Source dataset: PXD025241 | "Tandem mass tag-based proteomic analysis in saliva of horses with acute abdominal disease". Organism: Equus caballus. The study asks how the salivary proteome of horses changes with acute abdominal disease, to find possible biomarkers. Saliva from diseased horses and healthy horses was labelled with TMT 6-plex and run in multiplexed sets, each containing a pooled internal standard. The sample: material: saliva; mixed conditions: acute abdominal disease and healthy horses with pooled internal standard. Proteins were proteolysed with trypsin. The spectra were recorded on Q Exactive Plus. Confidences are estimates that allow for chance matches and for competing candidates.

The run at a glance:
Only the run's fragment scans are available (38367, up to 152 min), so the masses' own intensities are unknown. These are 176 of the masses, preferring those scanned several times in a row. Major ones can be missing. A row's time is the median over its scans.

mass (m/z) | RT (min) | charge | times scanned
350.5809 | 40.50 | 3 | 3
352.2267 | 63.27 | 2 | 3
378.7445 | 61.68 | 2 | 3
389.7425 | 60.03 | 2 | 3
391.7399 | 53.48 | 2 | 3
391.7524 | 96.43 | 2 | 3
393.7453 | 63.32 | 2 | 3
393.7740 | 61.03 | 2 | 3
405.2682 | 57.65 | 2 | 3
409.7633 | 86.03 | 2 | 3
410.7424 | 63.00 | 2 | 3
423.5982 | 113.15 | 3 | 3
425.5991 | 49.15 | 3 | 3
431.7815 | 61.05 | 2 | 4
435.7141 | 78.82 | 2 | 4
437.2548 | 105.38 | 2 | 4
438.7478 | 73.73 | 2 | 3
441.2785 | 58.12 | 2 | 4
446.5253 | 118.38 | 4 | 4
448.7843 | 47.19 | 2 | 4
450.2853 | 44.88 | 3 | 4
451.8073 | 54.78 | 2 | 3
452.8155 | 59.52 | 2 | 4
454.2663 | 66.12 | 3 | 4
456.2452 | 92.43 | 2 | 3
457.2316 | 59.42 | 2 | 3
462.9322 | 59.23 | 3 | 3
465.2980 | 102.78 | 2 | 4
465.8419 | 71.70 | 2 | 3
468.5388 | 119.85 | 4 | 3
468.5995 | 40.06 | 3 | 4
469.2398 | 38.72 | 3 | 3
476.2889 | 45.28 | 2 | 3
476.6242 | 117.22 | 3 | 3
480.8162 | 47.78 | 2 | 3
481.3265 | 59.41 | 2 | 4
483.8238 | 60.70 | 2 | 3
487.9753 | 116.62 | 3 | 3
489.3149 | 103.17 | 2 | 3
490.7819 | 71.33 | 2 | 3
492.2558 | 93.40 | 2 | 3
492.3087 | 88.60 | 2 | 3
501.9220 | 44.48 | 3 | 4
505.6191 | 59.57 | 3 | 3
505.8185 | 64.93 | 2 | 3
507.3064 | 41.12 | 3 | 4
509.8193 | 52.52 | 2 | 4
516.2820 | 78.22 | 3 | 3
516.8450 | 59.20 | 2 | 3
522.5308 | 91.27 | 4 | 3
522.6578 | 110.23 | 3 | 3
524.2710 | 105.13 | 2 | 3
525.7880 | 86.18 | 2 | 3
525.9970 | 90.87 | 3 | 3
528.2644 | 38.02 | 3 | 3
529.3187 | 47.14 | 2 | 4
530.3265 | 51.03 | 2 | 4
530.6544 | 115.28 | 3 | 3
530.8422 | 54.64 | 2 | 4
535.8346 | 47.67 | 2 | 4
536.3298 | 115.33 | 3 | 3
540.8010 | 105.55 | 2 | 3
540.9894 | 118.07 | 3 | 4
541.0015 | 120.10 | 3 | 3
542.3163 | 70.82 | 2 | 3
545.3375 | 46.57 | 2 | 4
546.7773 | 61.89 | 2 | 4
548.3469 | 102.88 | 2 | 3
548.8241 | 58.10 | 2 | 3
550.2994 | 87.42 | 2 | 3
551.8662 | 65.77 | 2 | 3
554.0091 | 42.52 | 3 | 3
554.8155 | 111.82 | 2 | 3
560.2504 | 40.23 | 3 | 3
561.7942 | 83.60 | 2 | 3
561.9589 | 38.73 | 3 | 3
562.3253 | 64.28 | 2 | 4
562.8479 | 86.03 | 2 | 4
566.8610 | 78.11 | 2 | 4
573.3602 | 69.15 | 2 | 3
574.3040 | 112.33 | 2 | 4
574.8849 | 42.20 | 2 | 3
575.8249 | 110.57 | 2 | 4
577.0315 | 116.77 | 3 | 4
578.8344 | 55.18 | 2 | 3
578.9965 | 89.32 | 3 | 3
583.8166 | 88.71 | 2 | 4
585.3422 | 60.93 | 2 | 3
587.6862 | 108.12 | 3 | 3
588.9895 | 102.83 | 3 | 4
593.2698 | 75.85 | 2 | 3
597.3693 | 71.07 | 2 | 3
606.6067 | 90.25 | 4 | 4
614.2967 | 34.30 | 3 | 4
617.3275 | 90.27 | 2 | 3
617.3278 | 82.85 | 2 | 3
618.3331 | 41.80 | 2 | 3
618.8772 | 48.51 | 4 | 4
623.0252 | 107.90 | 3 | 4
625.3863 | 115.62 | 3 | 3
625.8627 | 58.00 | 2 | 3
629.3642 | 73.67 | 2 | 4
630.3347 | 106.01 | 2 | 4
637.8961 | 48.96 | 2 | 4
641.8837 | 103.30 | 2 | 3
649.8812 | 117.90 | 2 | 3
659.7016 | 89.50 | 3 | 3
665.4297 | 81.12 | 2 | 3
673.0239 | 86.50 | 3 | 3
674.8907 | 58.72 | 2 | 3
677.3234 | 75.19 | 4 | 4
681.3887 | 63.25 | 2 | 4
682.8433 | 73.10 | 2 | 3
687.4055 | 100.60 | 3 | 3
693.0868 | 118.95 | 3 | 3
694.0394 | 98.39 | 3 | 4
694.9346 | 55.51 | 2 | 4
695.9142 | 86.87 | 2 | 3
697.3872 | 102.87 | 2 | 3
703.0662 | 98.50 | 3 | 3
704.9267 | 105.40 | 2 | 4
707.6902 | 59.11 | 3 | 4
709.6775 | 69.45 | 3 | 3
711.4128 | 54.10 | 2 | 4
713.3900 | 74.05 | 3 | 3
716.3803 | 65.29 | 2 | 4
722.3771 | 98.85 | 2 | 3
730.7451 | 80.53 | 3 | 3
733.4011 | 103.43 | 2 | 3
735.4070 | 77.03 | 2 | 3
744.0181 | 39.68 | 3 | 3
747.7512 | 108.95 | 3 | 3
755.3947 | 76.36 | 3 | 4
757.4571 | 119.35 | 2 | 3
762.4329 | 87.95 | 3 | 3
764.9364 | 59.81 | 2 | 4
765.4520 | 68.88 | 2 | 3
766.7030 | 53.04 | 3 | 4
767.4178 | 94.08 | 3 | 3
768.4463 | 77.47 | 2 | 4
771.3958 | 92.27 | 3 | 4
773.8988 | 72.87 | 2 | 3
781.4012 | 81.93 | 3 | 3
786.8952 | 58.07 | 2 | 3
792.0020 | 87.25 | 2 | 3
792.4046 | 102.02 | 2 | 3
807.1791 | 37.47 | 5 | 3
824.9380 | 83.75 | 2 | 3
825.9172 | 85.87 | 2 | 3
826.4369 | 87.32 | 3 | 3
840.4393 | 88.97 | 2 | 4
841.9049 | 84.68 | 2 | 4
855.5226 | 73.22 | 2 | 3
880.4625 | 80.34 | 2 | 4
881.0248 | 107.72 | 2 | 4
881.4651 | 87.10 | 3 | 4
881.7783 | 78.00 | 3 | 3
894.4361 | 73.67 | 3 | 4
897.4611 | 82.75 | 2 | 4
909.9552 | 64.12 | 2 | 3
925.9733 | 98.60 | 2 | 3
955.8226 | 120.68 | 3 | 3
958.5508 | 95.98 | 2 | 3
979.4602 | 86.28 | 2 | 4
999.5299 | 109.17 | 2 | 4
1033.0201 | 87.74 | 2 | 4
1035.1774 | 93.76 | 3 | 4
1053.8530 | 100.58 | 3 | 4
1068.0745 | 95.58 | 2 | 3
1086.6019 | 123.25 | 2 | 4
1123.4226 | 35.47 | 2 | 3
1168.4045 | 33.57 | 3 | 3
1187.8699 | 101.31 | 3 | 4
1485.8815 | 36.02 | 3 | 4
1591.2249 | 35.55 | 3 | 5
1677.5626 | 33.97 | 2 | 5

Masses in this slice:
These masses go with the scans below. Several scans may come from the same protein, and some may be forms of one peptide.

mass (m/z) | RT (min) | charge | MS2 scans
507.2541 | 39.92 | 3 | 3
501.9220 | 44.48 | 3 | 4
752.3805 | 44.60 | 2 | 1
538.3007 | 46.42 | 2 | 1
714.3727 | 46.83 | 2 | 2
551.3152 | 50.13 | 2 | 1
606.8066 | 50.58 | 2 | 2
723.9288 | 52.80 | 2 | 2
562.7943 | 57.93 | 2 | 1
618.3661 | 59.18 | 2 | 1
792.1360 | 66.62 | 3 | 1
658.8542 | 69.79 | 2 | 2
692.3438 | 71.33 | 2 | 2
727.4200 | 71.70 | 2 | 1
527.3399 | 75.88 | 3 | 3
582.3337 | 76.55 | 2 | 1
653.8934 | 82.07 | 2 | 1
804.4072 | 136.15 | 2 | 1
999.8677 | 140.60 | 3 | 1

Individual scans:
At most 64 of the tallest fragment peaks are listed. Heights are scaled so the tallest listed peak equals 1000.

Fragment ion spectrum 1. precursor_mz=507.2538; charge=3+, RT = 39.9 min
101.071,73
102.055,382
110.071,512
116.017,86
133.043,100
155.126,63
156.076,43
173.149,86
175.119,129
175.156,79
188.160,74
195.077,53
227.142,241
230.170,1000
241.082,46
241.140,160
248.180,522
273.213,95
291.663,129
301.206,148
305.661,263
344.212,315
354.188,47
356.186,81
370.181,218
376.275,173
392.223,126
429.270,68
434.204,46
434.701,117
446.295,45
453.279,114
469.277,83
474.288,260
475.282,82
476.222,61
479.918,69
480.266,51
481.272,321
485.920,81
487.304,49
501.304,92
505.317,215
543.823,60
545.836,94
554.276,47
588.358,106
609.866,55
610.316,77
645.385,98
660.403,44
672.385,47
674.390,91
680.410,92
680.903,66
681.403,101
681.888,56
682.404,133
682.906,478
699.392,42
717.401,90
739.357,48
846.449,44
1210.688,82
Identified fragments:
mz,ion
505.317,y2 +K(tmt)E
344.212,b1 +(tmt)-N
481.272,b2 +H
241.140,b2²⁺
610.316,b3 +E
305.661,b3²⁺
739.357,b4 +E
370.181,b4²⁺
434.701,b5²⁺ +E
487.304,y2-H2O
588.358,y3-CH4SO
717.401,y4-CH4SO
453.279,a2
485.920,parent-CH4SO³⁺
102.055,immonium E
110.071,immonium H
230.170,intact tag
Match: (tmt)-NHEEEM(ox)K(tmt)E (high)

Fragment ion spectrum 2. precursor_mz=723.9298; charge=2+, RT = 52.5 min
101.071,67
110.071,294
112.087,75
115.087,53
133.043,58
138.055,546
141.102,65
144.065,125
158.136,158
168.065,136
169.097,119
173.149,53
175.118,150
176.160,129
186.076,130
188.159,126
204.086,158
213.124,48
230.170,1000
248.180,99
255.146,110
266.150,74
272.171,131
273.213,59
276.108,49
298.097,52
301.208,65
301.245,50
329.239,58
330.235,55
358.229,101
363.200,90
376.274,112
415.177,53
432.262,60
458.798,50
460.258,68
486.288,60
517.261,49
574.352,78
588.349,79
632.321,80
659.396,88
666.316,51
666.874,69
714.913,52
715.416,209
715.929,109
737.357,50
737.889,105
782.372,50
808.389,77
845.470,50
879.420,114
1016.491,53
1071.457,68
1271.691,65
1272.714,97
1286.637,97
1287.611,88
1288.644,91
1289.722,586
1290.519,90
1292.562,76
Identified fragments:
mz,ion
175.118,y1 +R
272.171,y2 +P
632.321,y5 +TVC(cam)
329.239,b1 +(tmt)-V
458.798,b4²⁺ +K(tmt)ET
588.349,b6²⁺ +VC(cam)
255.146,y2-NH3
415.177,y3-NH3
301.245,a1
714.913,parent-H2O²⁺
715.416,parent-NH3²⁺
112.087,immonium R-NH3
133.043,immonium C(cam)
230.170,intact tag
Match: (tmt)-VK(tmt)ETVC(cam)PR (medium)
Protein: Uncharacterized protein (A0A9L0TAT0), if the peptide is right

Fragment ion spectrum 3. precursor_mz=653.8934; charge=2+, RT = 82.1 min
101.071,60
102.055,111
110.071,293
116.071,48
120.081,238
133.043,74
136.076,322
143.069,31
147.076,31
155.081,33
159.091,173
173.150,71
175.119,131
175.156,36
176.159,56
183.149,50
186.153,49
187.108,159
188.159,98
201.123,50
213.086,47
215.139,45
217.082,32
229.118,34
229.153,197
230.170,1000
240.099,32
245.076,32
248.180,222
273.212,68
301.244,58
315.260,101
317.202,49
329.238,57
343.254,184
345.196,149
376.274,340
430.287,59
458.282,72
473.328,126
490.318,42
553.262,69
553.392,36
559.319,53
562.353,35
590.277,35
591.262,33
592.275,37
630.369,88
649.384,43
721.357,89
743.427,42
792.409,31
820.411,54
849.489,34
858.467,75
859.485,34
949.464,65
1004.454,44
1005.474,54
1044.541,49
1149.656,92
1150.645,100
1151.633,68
Identified fragments:
mz,ion
376.274,y1 +K(tmt)
562.353,y2 +W
649.384,y3 +S
345.196,b1 +(tmt)-D
458.282,b2 +L
317.202,a1
430.287,a2
159.091,immonium W
230.170,intact tag
Match: (tmt)-DLTVSWK(tmt) (medium)
Protein: Immmunoglobulin lambda light chain variable region (IGL, A0A0A1E6F3), if the peptide is right

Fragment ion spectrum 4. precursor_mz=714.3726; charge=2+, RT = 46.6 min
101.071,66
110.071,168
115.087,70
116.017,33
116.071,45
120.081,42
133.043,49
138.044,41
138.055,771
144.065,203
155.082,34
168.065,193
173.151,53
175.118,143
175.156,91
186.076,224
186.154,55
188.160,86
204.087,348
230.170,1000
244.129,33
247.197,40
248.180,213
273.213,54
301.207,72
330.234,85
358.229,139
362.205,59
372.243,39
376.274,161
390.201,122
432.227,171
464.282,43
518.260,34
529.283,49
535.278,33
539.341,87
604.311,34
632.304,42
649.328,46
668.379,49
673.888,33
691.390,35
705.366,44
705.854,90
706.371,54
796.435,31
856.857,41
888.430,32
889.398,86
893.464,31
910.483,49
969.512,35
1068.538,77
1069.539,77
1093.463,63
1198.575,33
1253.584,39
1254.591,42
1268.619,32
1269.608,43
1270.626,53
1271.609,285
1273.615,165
Identified fragments:
mz,ion
376.274,y1 +K(tmt)
539.341,y2 +Y
668.379,y3 +E
796.435,y4 +Q
910.483,y5 +N
390.201,b1 +(tmt)-C(cam)
518.260,b2 +Q
632.304,b3 +N
889.398,b5 +QE
893.464,y5-NH3
362.205,a1
604.311,a3
705.366,parent-H2O²⁺
705.854,parent-NH3²⁺
101.071,immonium Q
133.043,immonium C(cam)
230.170,intact tag
Match: (tmt)-C(cam)QNQEYK(tmt) (fairly high)

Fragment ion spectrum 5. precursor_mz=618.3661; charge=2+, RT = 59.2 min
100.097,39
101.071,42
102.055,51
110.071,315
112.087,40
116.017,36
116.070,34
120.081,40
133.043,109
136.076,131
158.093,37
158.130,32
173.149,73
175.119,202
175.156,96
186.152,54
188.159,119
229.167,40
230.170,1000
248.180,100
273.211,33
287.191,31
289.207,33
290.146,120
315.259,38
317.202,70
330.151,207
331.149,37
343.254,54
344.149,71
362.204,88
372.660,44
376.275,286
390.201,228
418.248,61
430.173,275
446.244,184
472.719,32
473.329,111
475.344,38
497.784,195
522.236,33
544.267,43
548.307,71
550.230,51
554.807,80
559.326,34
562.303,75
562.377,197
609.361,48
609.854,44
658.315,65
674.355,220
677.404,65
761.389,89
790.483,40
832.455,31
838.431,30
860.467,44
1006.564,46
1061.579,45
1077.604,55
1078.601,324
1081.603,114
Identified fragments:
mz,ion
376.275,y1 +K(tmt)
475.344,y2 +V
562.377,y3 +S
677.404,y4 +D
790.483,y5 +I
317.202,b1 +(tmt)-S
446.244,b2 +E
559.326,b3 +I
674.355,b4 +D
761.389,b5 +S
860.467,b6 +V
289.207,a1
418.248,a2
832.455,a6
609.361,parent-H2O²⁺
609.854,parent-NH3²⁺
102.055,immonium E
230.170,intact tag
Match: (tmt)-SEIDSVK(tmt) (high)
Protein: Keratin, type II cytoskeletal 1 (KRT1, F7B7X0) (or a close relative)

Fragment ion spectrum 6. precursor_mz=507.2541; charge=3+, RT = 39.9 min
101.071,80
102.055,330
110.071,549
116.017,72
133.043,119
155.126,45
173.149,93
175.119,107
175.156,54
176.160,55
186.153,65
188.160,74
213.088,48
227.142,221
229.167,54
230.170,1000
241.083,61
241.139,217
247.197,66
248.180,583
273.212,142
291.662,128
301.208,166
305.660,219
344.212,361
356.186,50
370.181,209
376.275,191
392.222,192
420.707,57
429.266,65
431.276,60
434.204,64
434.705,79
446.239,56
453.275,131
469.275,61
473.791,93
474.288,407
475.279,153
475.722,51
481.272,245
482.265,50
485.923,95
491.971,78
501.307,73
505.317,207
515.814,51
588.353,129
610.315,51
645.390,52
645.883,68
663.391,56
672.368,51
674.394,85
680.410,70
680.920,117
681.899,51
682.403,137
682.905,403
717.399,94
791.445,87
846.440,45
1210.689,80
The same precursor as scan 1 and at about the same time. The peaks in common include that scan's b1, b2, b2²⁺, b3, b3²⁺, b4²⁺, b5²⁺ and y2.
Identified fragments:
mz,ion
505.317,y2 +K(tmt)E
344.212,b1 +(tmt)-N
481.272,b2 +H
241.139,b2²⁺
610.315,b3 +E
305.660,b3²⁺
370.181,b4²⁺ +E
434.705,b5²⁺ +E
588.353,y3-CH4SO
717.399,y4-CH4SO
846.440,y5-CH4SO
453.275,a2
485.923,parent-CH4SO³⁺
102.055,immonium E
110.071,immonium H
230.170,intact tag
Match: (tmt)-NHEEEM(ox)K(tmt)E (high)

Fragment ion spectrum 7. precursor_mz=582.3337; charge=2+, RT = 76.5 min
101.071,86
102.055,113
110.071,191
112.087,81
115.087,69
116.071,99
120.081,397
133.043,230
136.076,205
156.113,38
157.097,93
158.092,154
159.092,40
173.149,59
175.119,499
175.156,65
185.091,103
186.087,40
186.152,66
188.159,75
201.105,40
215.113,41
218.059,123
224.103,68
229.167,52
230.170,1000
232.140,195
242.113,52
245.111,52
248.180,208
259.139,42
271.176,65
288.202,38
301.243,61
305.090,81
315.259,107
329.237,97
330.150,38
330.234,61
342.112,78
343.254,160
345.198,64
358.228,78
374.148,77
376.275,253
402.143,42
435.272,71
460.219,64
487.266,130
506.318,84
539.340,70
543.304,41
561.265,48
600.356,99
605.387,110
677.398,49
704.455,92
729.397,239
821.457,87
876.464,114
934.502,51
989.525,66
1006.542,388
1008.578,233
Identified fragments:
mz,ion
175.119,y1 +R
288.202,y2 +L
435.272,y3 +F
677.398,y5 +LE
358.228,b1 +(tmt)-Q
487.266,b2 +E
600.356,b3 +L
729.397,b4 +E
876.464,b5 +F
158.092,y1-NH3
271.176,y2-NH3
330.234,a1
101.071,immonium Q
102.055,immonium E
112.087,immonium R-NH3
120.081,immonium F
230.170,intact tag
Match: (tmt)-QELEFLR (low); alternatively (tmt)-QEIEFLR (low)
Mass alone cannot separate the I and L versions.
Protein: Keratin, type II cytoskeletal 1 (KRT1, F7B7X0) (or a close relative)

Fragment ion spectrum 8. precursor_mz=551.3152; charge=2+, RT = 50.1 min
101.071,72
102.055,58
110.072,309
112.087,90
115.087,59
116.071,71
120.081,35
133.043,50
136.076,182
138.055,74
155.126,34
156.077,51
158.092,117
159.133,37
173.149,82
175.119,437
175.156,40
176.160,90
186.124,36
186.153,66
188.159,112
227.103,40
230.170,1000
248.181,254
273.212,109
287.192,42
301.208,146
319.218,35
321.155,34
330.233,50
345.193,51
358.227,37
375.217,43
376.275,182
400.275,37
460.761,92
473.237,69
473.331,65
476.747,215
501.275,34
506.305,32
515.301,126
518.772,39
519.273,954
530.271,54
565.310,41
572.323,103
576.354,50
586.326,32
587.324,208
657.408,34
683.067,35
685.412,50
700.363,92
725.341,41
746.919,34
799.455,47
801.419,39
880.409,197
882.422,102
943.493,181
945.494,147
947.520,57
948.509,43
Identified fragments:
mz,ion
175.119,y1 +R
587.324,y5
801.419,y7 +VD
301.208,b1 +(tmt)-A
400.275,b2 +V
515.301,b3 +D
572.323,b4 +G
685.412,b5 +L
799.455,b6 +N
158.092,y1-NH3
273.212,a1
657.408,a5
101.071,immonium Q
112.087,immonium R-NH3
230.170,intact tag
Match: (tmt)-AVDGLNQR (high)
Protein: Uncharacterized protein (A0A9L0TAT0)

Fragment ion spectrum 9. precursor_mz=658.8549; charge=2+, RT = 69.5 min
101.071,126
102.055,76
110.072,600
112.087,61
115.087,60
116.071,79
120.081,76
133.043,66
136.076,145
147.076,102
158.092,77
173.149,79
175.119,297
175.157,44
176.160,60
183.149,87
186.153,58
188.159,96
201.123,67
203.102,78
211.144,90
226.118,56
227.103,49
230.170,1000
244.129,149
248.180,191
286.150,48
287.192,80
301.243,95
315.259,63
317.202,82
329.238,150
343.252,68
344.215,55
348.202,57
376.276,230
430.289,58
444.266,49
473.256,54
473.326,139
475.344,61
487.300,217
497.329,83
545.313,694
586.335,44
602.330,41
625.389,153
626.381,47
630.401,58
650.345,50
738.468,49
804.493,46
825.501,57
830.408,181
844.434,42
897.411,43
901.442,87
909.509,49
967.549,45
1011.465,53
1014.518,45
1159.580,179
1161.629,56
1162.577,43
Identified fragments:
mz,ion
175.119,y1 +R
487.300,y4 +ALQ
602.330,y5 +D
344.215,b1 +(tmt)-N
473.256,b2 +E
586.335,b3 +L
830.408,b5 +ED
901.442,b6 +A
1014.518,b7 +L
158.092,y1-NH3
286.150,y2-NH3
650.345,parent-NH3²⁺
101.071,immonium Q
102.055,immonium E
112.087,immonium R-NH3
230.170,intact tag
Match: (tmt)-NELEDALQR (high)
Protein: Keratin, type II cytoskeletal 1 (KRT1, F7B7X0) (or a close relative)

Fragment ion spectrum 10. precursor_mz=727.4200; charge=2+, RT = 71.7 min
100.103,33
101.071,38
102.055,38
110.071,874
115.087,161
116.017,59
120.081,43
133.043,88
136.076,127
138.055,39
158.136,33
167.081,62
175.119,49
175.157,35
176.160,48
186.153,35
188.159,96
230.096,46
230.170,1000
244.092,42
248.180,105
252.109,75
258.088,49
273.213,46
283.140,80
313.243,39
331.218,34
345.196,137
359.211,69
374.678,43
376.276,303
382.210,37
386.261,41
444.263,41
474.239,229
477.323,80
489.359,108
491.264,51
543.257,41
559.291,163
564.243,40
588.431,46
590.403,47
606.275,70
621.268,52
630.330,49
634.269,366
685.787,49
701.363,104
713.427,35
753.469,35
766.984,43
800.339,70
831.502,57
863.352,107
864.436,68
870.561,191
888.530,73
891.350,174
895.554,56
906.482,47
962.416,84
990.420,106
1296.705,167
Identified fragments:
mz,ion
376.276,y1 +K(tmt)
477.323,y2 +T
590.403,y3 +I
753.469,y4 +Y
895.554,y6 +AA
345.196,b1 +(tmt)-D
444.263,b2 +V
559.291,b3 +D
630.330,b4 +A
701.363,b5 +A
864.436,b6 +Y
136.076,immonium Y
230.170,intact tag
Match: (tmt)-DVDAAYITK(tmt) (high)
Protein: Keratin, type II cytoskeletal 1 (KRT1, F7B7X0) (or a close relative)

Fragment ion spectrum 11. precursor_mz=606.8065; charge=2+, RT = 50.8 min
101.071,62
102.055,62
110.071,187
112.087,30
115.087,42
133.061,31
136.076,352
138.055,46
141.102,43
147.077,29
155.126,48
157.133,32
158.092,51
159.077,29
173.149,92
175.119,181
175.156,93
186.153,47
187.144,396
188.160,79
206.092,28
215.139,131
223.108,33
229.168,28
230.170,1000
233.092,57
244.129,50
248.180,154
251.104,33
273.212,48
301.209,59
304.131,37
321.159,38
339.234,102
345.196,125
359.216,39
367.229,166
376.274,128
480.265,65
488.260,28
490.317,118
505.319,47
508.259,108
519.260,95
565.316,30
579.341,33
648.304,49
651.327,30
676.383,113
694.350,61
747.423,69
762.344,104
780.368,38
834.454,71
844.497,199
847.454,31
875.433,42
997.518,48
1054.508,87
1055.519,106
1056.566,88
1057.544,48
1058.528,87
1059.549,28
Identified fragments:
mz,ion
175.119,y1 +R
565.316,y4 +NLY
694.350,y5 +E
519.260,b3 +(tmt)-SSD
648.304,b4 +E
762.344,b5 +N
875.433,b6 +L
158.092,y1-NH3
321.159,y2-NH3
102.055,immonium E
112.087,immonium R-NH3
136.076,immonium Y
230.170,intact tag
Match: (tmt)-SSDENLYR (medium)
Protein: Uncharacterized protein (A0A9L0TAT0), if the peptide is right

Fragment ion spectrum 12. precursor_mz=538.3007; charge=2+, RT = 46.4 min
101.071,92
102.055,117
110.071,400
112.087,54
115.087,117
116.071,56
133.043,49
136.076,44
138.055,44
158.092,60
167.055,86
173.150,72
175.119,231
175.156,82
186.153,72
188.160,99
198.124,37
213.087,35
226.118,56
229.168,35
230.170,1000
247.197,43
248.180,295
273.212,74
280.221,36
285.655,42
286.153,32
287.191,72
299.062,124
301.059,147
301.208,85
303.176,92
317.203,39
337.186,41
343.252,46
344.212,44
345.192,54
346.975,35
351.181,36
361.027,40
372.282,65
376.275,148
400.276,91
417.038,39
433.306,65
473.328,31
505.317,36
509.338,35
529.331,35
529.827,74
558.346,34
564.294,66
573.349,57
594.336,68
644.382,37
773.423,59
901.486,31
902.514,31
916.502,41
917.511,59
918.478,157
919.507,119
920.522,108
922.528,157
Identified fragments:
mz,ion
175.119,y1 +R
303.176,y2 +Q
343.252,b1 +(tmt)-I
573.349,b3 +TE
644.382,b4 +A
773.423,b5 +E
901.486,b6 +Q
158.092,y1-NH3
286.153,y2-NH3
101.071,immonium Q
102.055,immonium E
112.087,immonium R-NH3
230.170,intact tag
Match: (tmt)-ITEAEQR (medium)
Protein: Keratin, type II cytoskeletal 1 (KRT1, F7B7X0) (or a close relative), if the peptide is right

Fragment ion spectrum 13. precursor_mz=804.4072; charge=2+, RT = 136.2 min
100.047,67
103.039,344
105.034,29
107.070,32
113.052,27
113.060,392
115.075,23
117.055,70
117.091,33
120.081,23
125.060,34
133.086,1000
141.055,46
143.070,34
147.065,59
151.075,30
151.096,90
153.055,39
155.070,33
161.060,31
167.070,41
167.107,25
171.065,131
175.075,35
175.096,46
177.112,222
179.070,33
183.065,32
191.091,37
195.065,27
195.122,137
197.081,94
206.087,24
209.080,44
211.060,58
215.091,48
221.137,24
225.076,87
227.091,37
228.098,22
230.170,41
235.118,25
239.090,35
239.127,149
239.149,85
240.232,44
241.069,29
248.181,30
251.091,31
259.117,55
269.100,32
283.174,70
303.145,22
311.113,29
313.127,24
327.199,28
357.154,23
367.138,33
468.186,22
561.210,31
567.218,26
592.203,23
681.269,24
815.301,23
Identified fragments: none
Match: not identified

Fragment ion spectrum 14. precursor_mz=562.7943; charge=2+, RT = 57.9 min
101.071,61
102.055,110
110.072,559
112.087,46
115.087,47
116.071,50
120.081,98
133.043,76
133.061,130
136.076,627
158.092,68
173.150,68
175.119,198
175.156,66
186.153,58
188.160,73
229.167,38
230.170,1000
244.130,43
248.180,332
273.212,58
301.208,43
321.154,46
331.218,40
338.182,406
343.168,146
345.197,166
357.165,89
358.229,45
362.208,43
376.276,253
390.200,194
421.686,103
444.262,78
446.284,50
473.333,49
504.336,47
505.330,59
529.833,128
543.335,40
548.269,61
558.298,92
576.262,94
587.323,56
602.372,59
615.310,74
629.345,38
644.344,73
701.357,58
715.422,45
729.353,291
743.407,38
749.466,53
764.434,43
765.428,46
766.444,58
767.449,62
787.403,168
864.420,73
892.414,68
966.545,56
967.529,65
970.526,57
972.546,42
Identified fragments:
mz,ion
175.119,y1 +R
338.182,y2 +Y
345.197,b1 +(tmt)-D
444.262,b2 +V
543.335,b3 +V
787.403,b5 +ED
158.092,y1-NH3
321.154,y2-NH3
102.055,immonium E
112.087,immonium R-NH3
136.076,immonium Y
230.170,intact tag
Match: (tmt)-DVVEDYR (fairly high)
Protein: Keratin, type II cytoskeletal 1 (KRT1, F7B7X0) (or a close relative)

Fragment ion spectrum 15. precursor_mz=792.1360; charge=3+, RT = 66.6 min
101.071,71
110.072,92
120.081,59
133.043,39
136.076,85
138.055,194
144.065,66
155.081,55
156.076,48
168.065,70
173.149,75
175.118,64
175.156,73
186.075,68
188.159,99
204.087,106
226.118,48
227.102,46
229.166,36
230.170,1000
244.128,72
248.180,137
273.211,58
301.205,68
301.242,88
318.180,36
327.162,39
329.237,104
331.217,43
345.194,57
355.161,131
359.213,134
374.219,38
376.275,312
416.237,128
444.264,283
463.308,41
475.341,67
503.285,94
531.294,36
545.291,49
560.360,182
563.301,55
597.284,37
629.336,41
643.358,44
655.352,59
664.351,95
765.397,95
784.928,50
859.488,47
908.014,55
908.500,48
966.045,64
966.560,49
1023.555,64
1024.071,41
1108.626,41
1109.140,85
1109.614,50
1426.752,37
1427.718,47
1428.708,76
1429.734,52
Identified fragments:
mz,ion
376.275,y1 +K(tmt)
463.308,y2 +S
560.360,y3 +P
329.237,b1 +(tmt)-V
444.264,b2 +N(deam)
643.358,b5 +GAA
908.014,b14²⁺
1109.614,b10-H2O
301.242,a1
101.071,immonium Q
230.170,intact tag
Match: (tmt)-VN(deam)GAAISQGVQTTK(tmt)PSK(tmt) (medium)
Protein: Immmunoglobulin lambda light chain variable region (IGL, A0A0A1E6F3), if the peptide is right

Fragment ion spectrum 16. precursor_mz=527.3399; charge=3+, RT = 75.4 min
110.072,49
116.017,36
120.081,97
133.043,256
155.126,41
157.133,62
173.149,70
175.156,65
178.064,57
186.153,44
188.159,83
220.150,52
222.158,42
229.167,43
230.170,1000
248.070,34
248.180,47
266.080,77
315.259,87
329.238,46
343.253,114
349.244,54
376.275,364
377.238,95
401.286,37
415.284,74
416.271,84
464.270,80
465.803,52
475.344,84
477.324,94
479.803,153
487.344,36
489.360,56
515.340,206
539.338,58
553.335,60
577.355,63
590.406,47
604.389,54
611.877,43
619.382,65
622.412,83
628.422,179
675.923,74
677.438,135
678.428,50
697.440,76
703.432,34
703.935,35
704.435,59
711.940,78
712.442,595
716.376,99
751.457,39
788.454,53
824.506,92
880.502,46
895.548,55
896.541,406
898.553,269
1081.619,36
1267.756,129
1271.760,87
Identified fragments:
mz,ion
376.275,y1 +K(tmt)
475.344,y2 +V
622.412,y3 +F
751.457,y4 +Q(deam)
880.502,y5 +E
619.382,y6²⁺ +K(tmt)
343.253,b1 +(tmt)-L
415.284,b3²⁺ +K(tmt)E
479.803,b4²⁺ +Q(deam)
553.335,b5²⁺ +F
315.259,a1
120.081,immonium F
230.170,intact tag
Match: (tmt)-LK(tmt)EQ(deam)FVK(tmt) (high)
Protein: Gamma-tubulin complex component 6 (TUBGCP6, F6R8L3)

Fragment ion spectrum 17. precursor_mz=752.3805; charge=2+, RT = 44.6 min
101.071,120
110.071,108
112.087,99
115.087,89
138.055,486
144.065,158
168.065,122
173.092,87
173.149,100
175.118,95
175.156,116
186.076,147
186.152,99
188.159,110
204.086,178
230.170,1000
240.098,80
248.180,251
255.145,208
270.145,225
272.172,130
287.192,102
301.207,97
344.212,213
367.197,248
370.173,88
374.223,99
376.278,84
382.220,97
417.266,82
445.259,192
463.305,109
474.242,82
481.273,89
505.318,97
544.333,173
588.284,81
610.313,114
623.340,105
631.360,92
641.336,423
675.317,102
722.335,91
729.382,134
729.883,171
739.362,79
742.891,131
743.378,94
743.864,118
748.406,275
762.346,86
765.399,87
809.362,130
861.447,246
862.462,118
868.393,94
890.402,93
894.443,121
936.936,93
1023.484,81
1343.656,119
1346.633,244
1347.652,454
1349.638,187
Compared with scan 1, the neutral mass is about 15.99 Da lighter. Shared peaks include that scan's b1, b2, b3, b4 and y2.
Identified fragments:
mz,ion
505.318,y2 +K(tmt)E
765.399,y4 +EM
894.443,y5 +E
1023.484,y6 +E
344.212,b1 +(tmt)-N
481.273,b2 +H
610.313,b3 +E
739.362,b4 +E
868.393,b5 +E
722.335,b4-NH3
743.378,parent-H2O²⁺
743.864,parent-NH3²⁺
110.071,immonium H
230.170,intact tag
Match: (tmt)-NHEEEMK(tmt)E (medium)

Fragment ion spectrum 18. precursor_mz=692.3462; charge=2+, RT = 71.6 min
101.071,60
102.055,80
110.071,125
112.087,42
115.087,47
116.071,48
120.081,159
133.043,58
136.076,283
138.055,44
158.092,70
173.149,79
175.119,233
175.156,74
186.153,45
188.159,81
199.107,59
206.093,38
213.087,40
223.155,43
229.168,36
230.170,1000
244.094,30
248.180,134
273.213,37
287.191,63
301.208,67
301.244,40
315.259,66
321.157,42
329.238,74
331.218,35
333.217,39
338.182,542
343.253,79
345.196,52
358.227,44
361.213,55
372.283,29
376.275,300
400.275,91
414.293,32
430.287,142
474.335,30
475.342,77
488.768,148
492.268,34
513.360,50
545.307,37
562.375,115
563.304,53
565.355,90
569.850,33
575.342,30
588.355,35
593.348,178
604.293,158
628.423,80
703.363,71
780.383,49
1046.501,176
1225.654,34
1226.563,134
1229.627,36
Against scan 14, this peptide measures about 259.10 Da heavier. Recurring here: scan 14's y1 and y2. Moved by the same mass: scan 14's b1 to 604.293 (b3 here), b2 to 703.363 (b4 here), b5 to 1046.501 (b7 here).
Identified fragments:
mz,ion
175.119,y1 +R
338.182,y2 +Y
780.383,y6
361.213,b1 +(tmt)-M
604.293,b3 +QD
703.363,b4 +V
1046.501,b7 +VED
158.092,y1-NH3
321.157,y2-NH3
333.217,a1
101.071,immonium Q
102.055,immonium E
112.087,immonium R-NH3
136.076,immonium Y
230.170,intact tag
Match: (tmt)-MQDVVEDYR (high)
Protein: Keratin, type II cytoskeletal 1 (KRT1, F7B7X0) (or a close relative)

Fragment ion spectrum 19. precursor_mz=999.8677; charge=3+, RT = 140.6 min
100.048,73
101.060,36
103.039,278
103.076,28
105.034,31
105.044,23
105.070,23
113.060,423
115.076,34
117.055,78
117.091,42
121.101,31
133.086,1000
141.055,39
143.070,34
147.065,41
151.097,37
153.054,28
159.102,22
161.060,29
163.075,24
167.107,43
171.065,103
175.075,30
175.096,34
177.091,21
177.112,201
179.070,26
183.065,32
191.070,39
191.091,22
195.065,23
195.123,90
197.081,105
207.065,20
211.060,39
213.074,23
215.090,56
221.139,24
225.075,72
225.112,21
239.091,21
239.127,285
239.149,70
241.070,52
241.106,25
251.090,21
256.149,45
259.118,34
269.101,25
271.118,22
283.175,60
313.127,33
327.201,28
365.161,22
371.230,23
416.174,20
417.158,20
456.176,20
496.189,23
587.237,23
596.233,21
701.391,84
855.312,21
Identified fragments: none
Match: no confident match

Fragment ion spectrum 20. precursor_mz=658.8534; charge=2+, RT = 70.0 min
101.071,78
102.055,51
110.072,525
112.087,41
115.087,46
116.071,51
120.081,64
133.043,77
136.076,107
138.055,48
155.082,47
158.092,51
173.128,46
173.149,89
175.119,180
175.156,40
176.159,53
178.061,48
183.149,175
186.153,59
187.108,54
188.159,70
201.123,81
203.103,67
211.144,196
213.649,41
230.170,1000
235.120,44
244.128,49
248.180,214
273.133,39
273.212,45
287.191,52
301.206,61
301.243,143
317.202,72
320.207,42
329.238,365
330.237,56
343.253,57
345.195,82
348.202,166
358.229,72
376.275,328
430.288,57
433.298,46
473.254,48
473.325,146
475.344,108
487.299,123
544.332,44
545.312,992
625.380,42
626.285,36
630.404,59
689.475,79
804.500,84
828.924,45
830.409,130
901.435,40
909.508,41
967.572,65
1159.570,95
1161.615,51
The same precursor as scan 9. Shared peaks include that scan's b2, b5, b6, y1 and y4.
Identified fragments:
mz,ion
175.119,y1 +R
487.299,y4 +ALQ
473.254,b2 +(tmt)-NE
830.409,b5 +LED
901.435,b6 +A
158.092,y1-NH3
101.071,immonium Q
102.055,immonium E
112.087,immonium R-NH3
230.170,intact tag
Match: (tmt)-NELEDALQR (low)
Protein: Keratin, type II cytoskeletal 1 (KRT1, F7B7X0) (or a close relative), if the peptide is right

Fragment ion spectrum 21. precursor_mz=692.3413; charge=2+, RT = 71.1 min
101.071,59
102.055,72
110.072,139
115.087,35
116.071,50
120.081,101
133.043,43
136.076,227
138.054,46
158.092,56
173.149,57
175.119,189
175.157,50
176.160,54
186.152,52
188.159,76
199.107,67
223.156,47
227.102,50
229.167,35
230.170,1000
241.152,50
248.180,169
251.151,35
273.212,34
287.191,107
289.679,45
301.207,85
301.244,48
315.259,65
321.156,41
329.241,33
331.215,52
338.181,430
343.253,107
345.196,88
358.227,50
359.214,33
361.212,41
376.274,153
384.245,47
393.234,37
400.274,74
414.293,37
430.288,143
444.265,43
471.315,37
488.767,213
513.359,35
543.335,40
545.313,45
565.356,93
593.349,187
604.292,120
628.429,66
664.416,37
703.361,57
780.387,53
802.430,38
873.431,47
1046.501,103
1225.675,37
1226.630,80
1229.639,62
The same precursor as scan 18. The peaks in common include that scan's b1, b3, b4, b7, y1, y2 and y6.
Identified fragments:
mz,ion
175.119,y1 +R
338.181,y2 +Y
780.387,y6
361.212,b1 +(tmt)-M
604.292,b3 +QD
703.361,b4 +V
802.430,b5 +V
1046.501,b7 +ED
158.092,y1-NH3
321.156,y2-NH3
101.071,immonium Q
102.055,immonium E
136.076,immonium Y
230.170,intact tag
Match: (tmt)-MQDVVEDYR (high)
Protein: Keratin, type II cytoskeletal 1 (KRT1, F7B7X0) (or a close relative)

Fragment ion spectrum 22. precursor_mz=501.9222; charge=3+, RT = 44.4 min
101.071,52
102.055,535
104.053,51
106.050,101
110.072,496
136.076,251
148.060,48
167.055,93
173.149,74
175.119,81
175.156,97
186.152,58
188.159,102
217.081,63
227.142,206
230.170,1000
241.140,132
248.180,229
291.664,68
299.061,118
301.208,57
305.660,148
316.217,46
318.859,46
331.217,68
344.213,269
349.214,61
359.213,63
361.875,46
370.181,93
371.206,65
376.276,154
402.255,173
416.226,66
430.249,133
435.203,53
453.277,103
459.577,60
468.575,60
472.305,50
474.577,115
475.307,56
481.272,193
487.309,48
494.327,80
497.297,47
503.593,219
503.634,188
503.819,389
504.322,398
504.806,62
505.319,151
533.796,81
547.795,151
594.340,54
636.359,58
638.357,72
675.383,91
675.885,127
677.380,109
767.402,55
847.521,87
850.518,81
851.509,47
Against scan 1, this peptide measures about 15.99 Da lighter. Recurring here: scan 1's b1, b2, b2²⁺, b3²⁺, b4²⁺ and y2.
Identified fragments:
mz,ion
148.060,y1 +E
505.319,y2 +K(tmt)
636.359,y3 +M
344.213,b1 +(tmt)-N
481.272,b2 +H
241.140,b2²⁺
305.660,b3²⁺ +E
370.181,b4²⁺ +E
487.309,y2-H2O
316.217,a1
453.277,a2
102.055,immonium E
104.053,immonium M
110.072,immonium H
230.170,intact tag
Match: (tmt)-NHEEEMK(tmt)E (high)

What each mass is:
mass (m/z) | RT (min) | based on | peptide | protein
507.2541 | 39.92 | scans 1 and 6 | (tmt)-NHEEEM(ox)K(tmt)E | -
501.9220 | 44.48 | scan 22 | (tmt)-NHEEEMK(tmt)E | -
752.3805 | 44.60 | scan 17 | (tmt)-NHEEEMK(tmt)E (uncertain) | -
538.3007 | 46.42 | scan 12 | (tmt)-ITEAEQR (uncertain) | KRT1 (or a close relative), if the peptide is right
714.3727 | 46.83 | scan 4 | (tmt)-C(cam)QNQEYK(tmt) | -
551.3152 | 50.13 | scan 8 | (tmt)-AVDGLNQR | Uncharacterized protein (A0A9L0TAT0)
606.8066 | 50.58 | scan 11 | (tmt)-SSDENLYR (uncertain) | Uncharacterized protein (A0A9L0TAT0), if the peptide is right
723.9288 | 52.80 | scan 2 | (tmt)-VK(tmt)ETVC(cam)PR (uncertain) | Uncharacterized protein (A0A9L0TAT0), if the peptide is right
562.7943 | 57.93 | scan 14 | (tmt)-DVVEDYR | KRT1 (or a close relative)
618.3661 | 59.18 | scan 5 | (tmt)-SEIDSVK(tmt) | KRT1 (or a close relative)
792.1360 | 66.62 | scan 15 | (tmt)-VN(deam)GAAISQGVQTTK(tmt)PSK(tmt) (uncertain) | IGL, if the peptide is right
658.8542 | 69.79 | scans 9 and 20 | (tmt)-NELEDALQR | KRT1 (or a close relative)
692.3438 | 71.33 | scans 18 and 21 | (tmt)-MQDVVEDYR | KRT1 (or a close relative)
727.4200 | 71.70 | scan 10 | (tmt)-DVDAAYITK(tmt) | KRT1 (or a close relative)
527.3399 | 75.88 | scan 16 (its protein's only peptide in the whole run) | (tmt)-LK(tmt)EQ(deam)FVK(tmt) | TUBGCP6 (rests on one peptide)
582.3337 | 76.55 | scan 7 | (tmt)-QELEFLR (I or L uncertain) | KRT1 (or a close relative)
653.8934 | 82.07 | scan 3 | (tmt)-DLTVSWK(tmt) (uncertain) | IGL, if the peptide is right
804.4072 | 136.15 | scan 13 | no label | -
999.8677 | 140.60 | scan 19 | no label | -

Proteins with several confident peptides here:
- Scans 5, 7, 9, 10, 14, 18 and 21: 6 peptides of Keratin, type II cytoskeletal 1 (KRT1, F7B7X0). These scans cover residues 250-258, 281-289, 301-307, 401-407 and 436-444 of its 606 residues. Scans 12 and 20 may belong here too.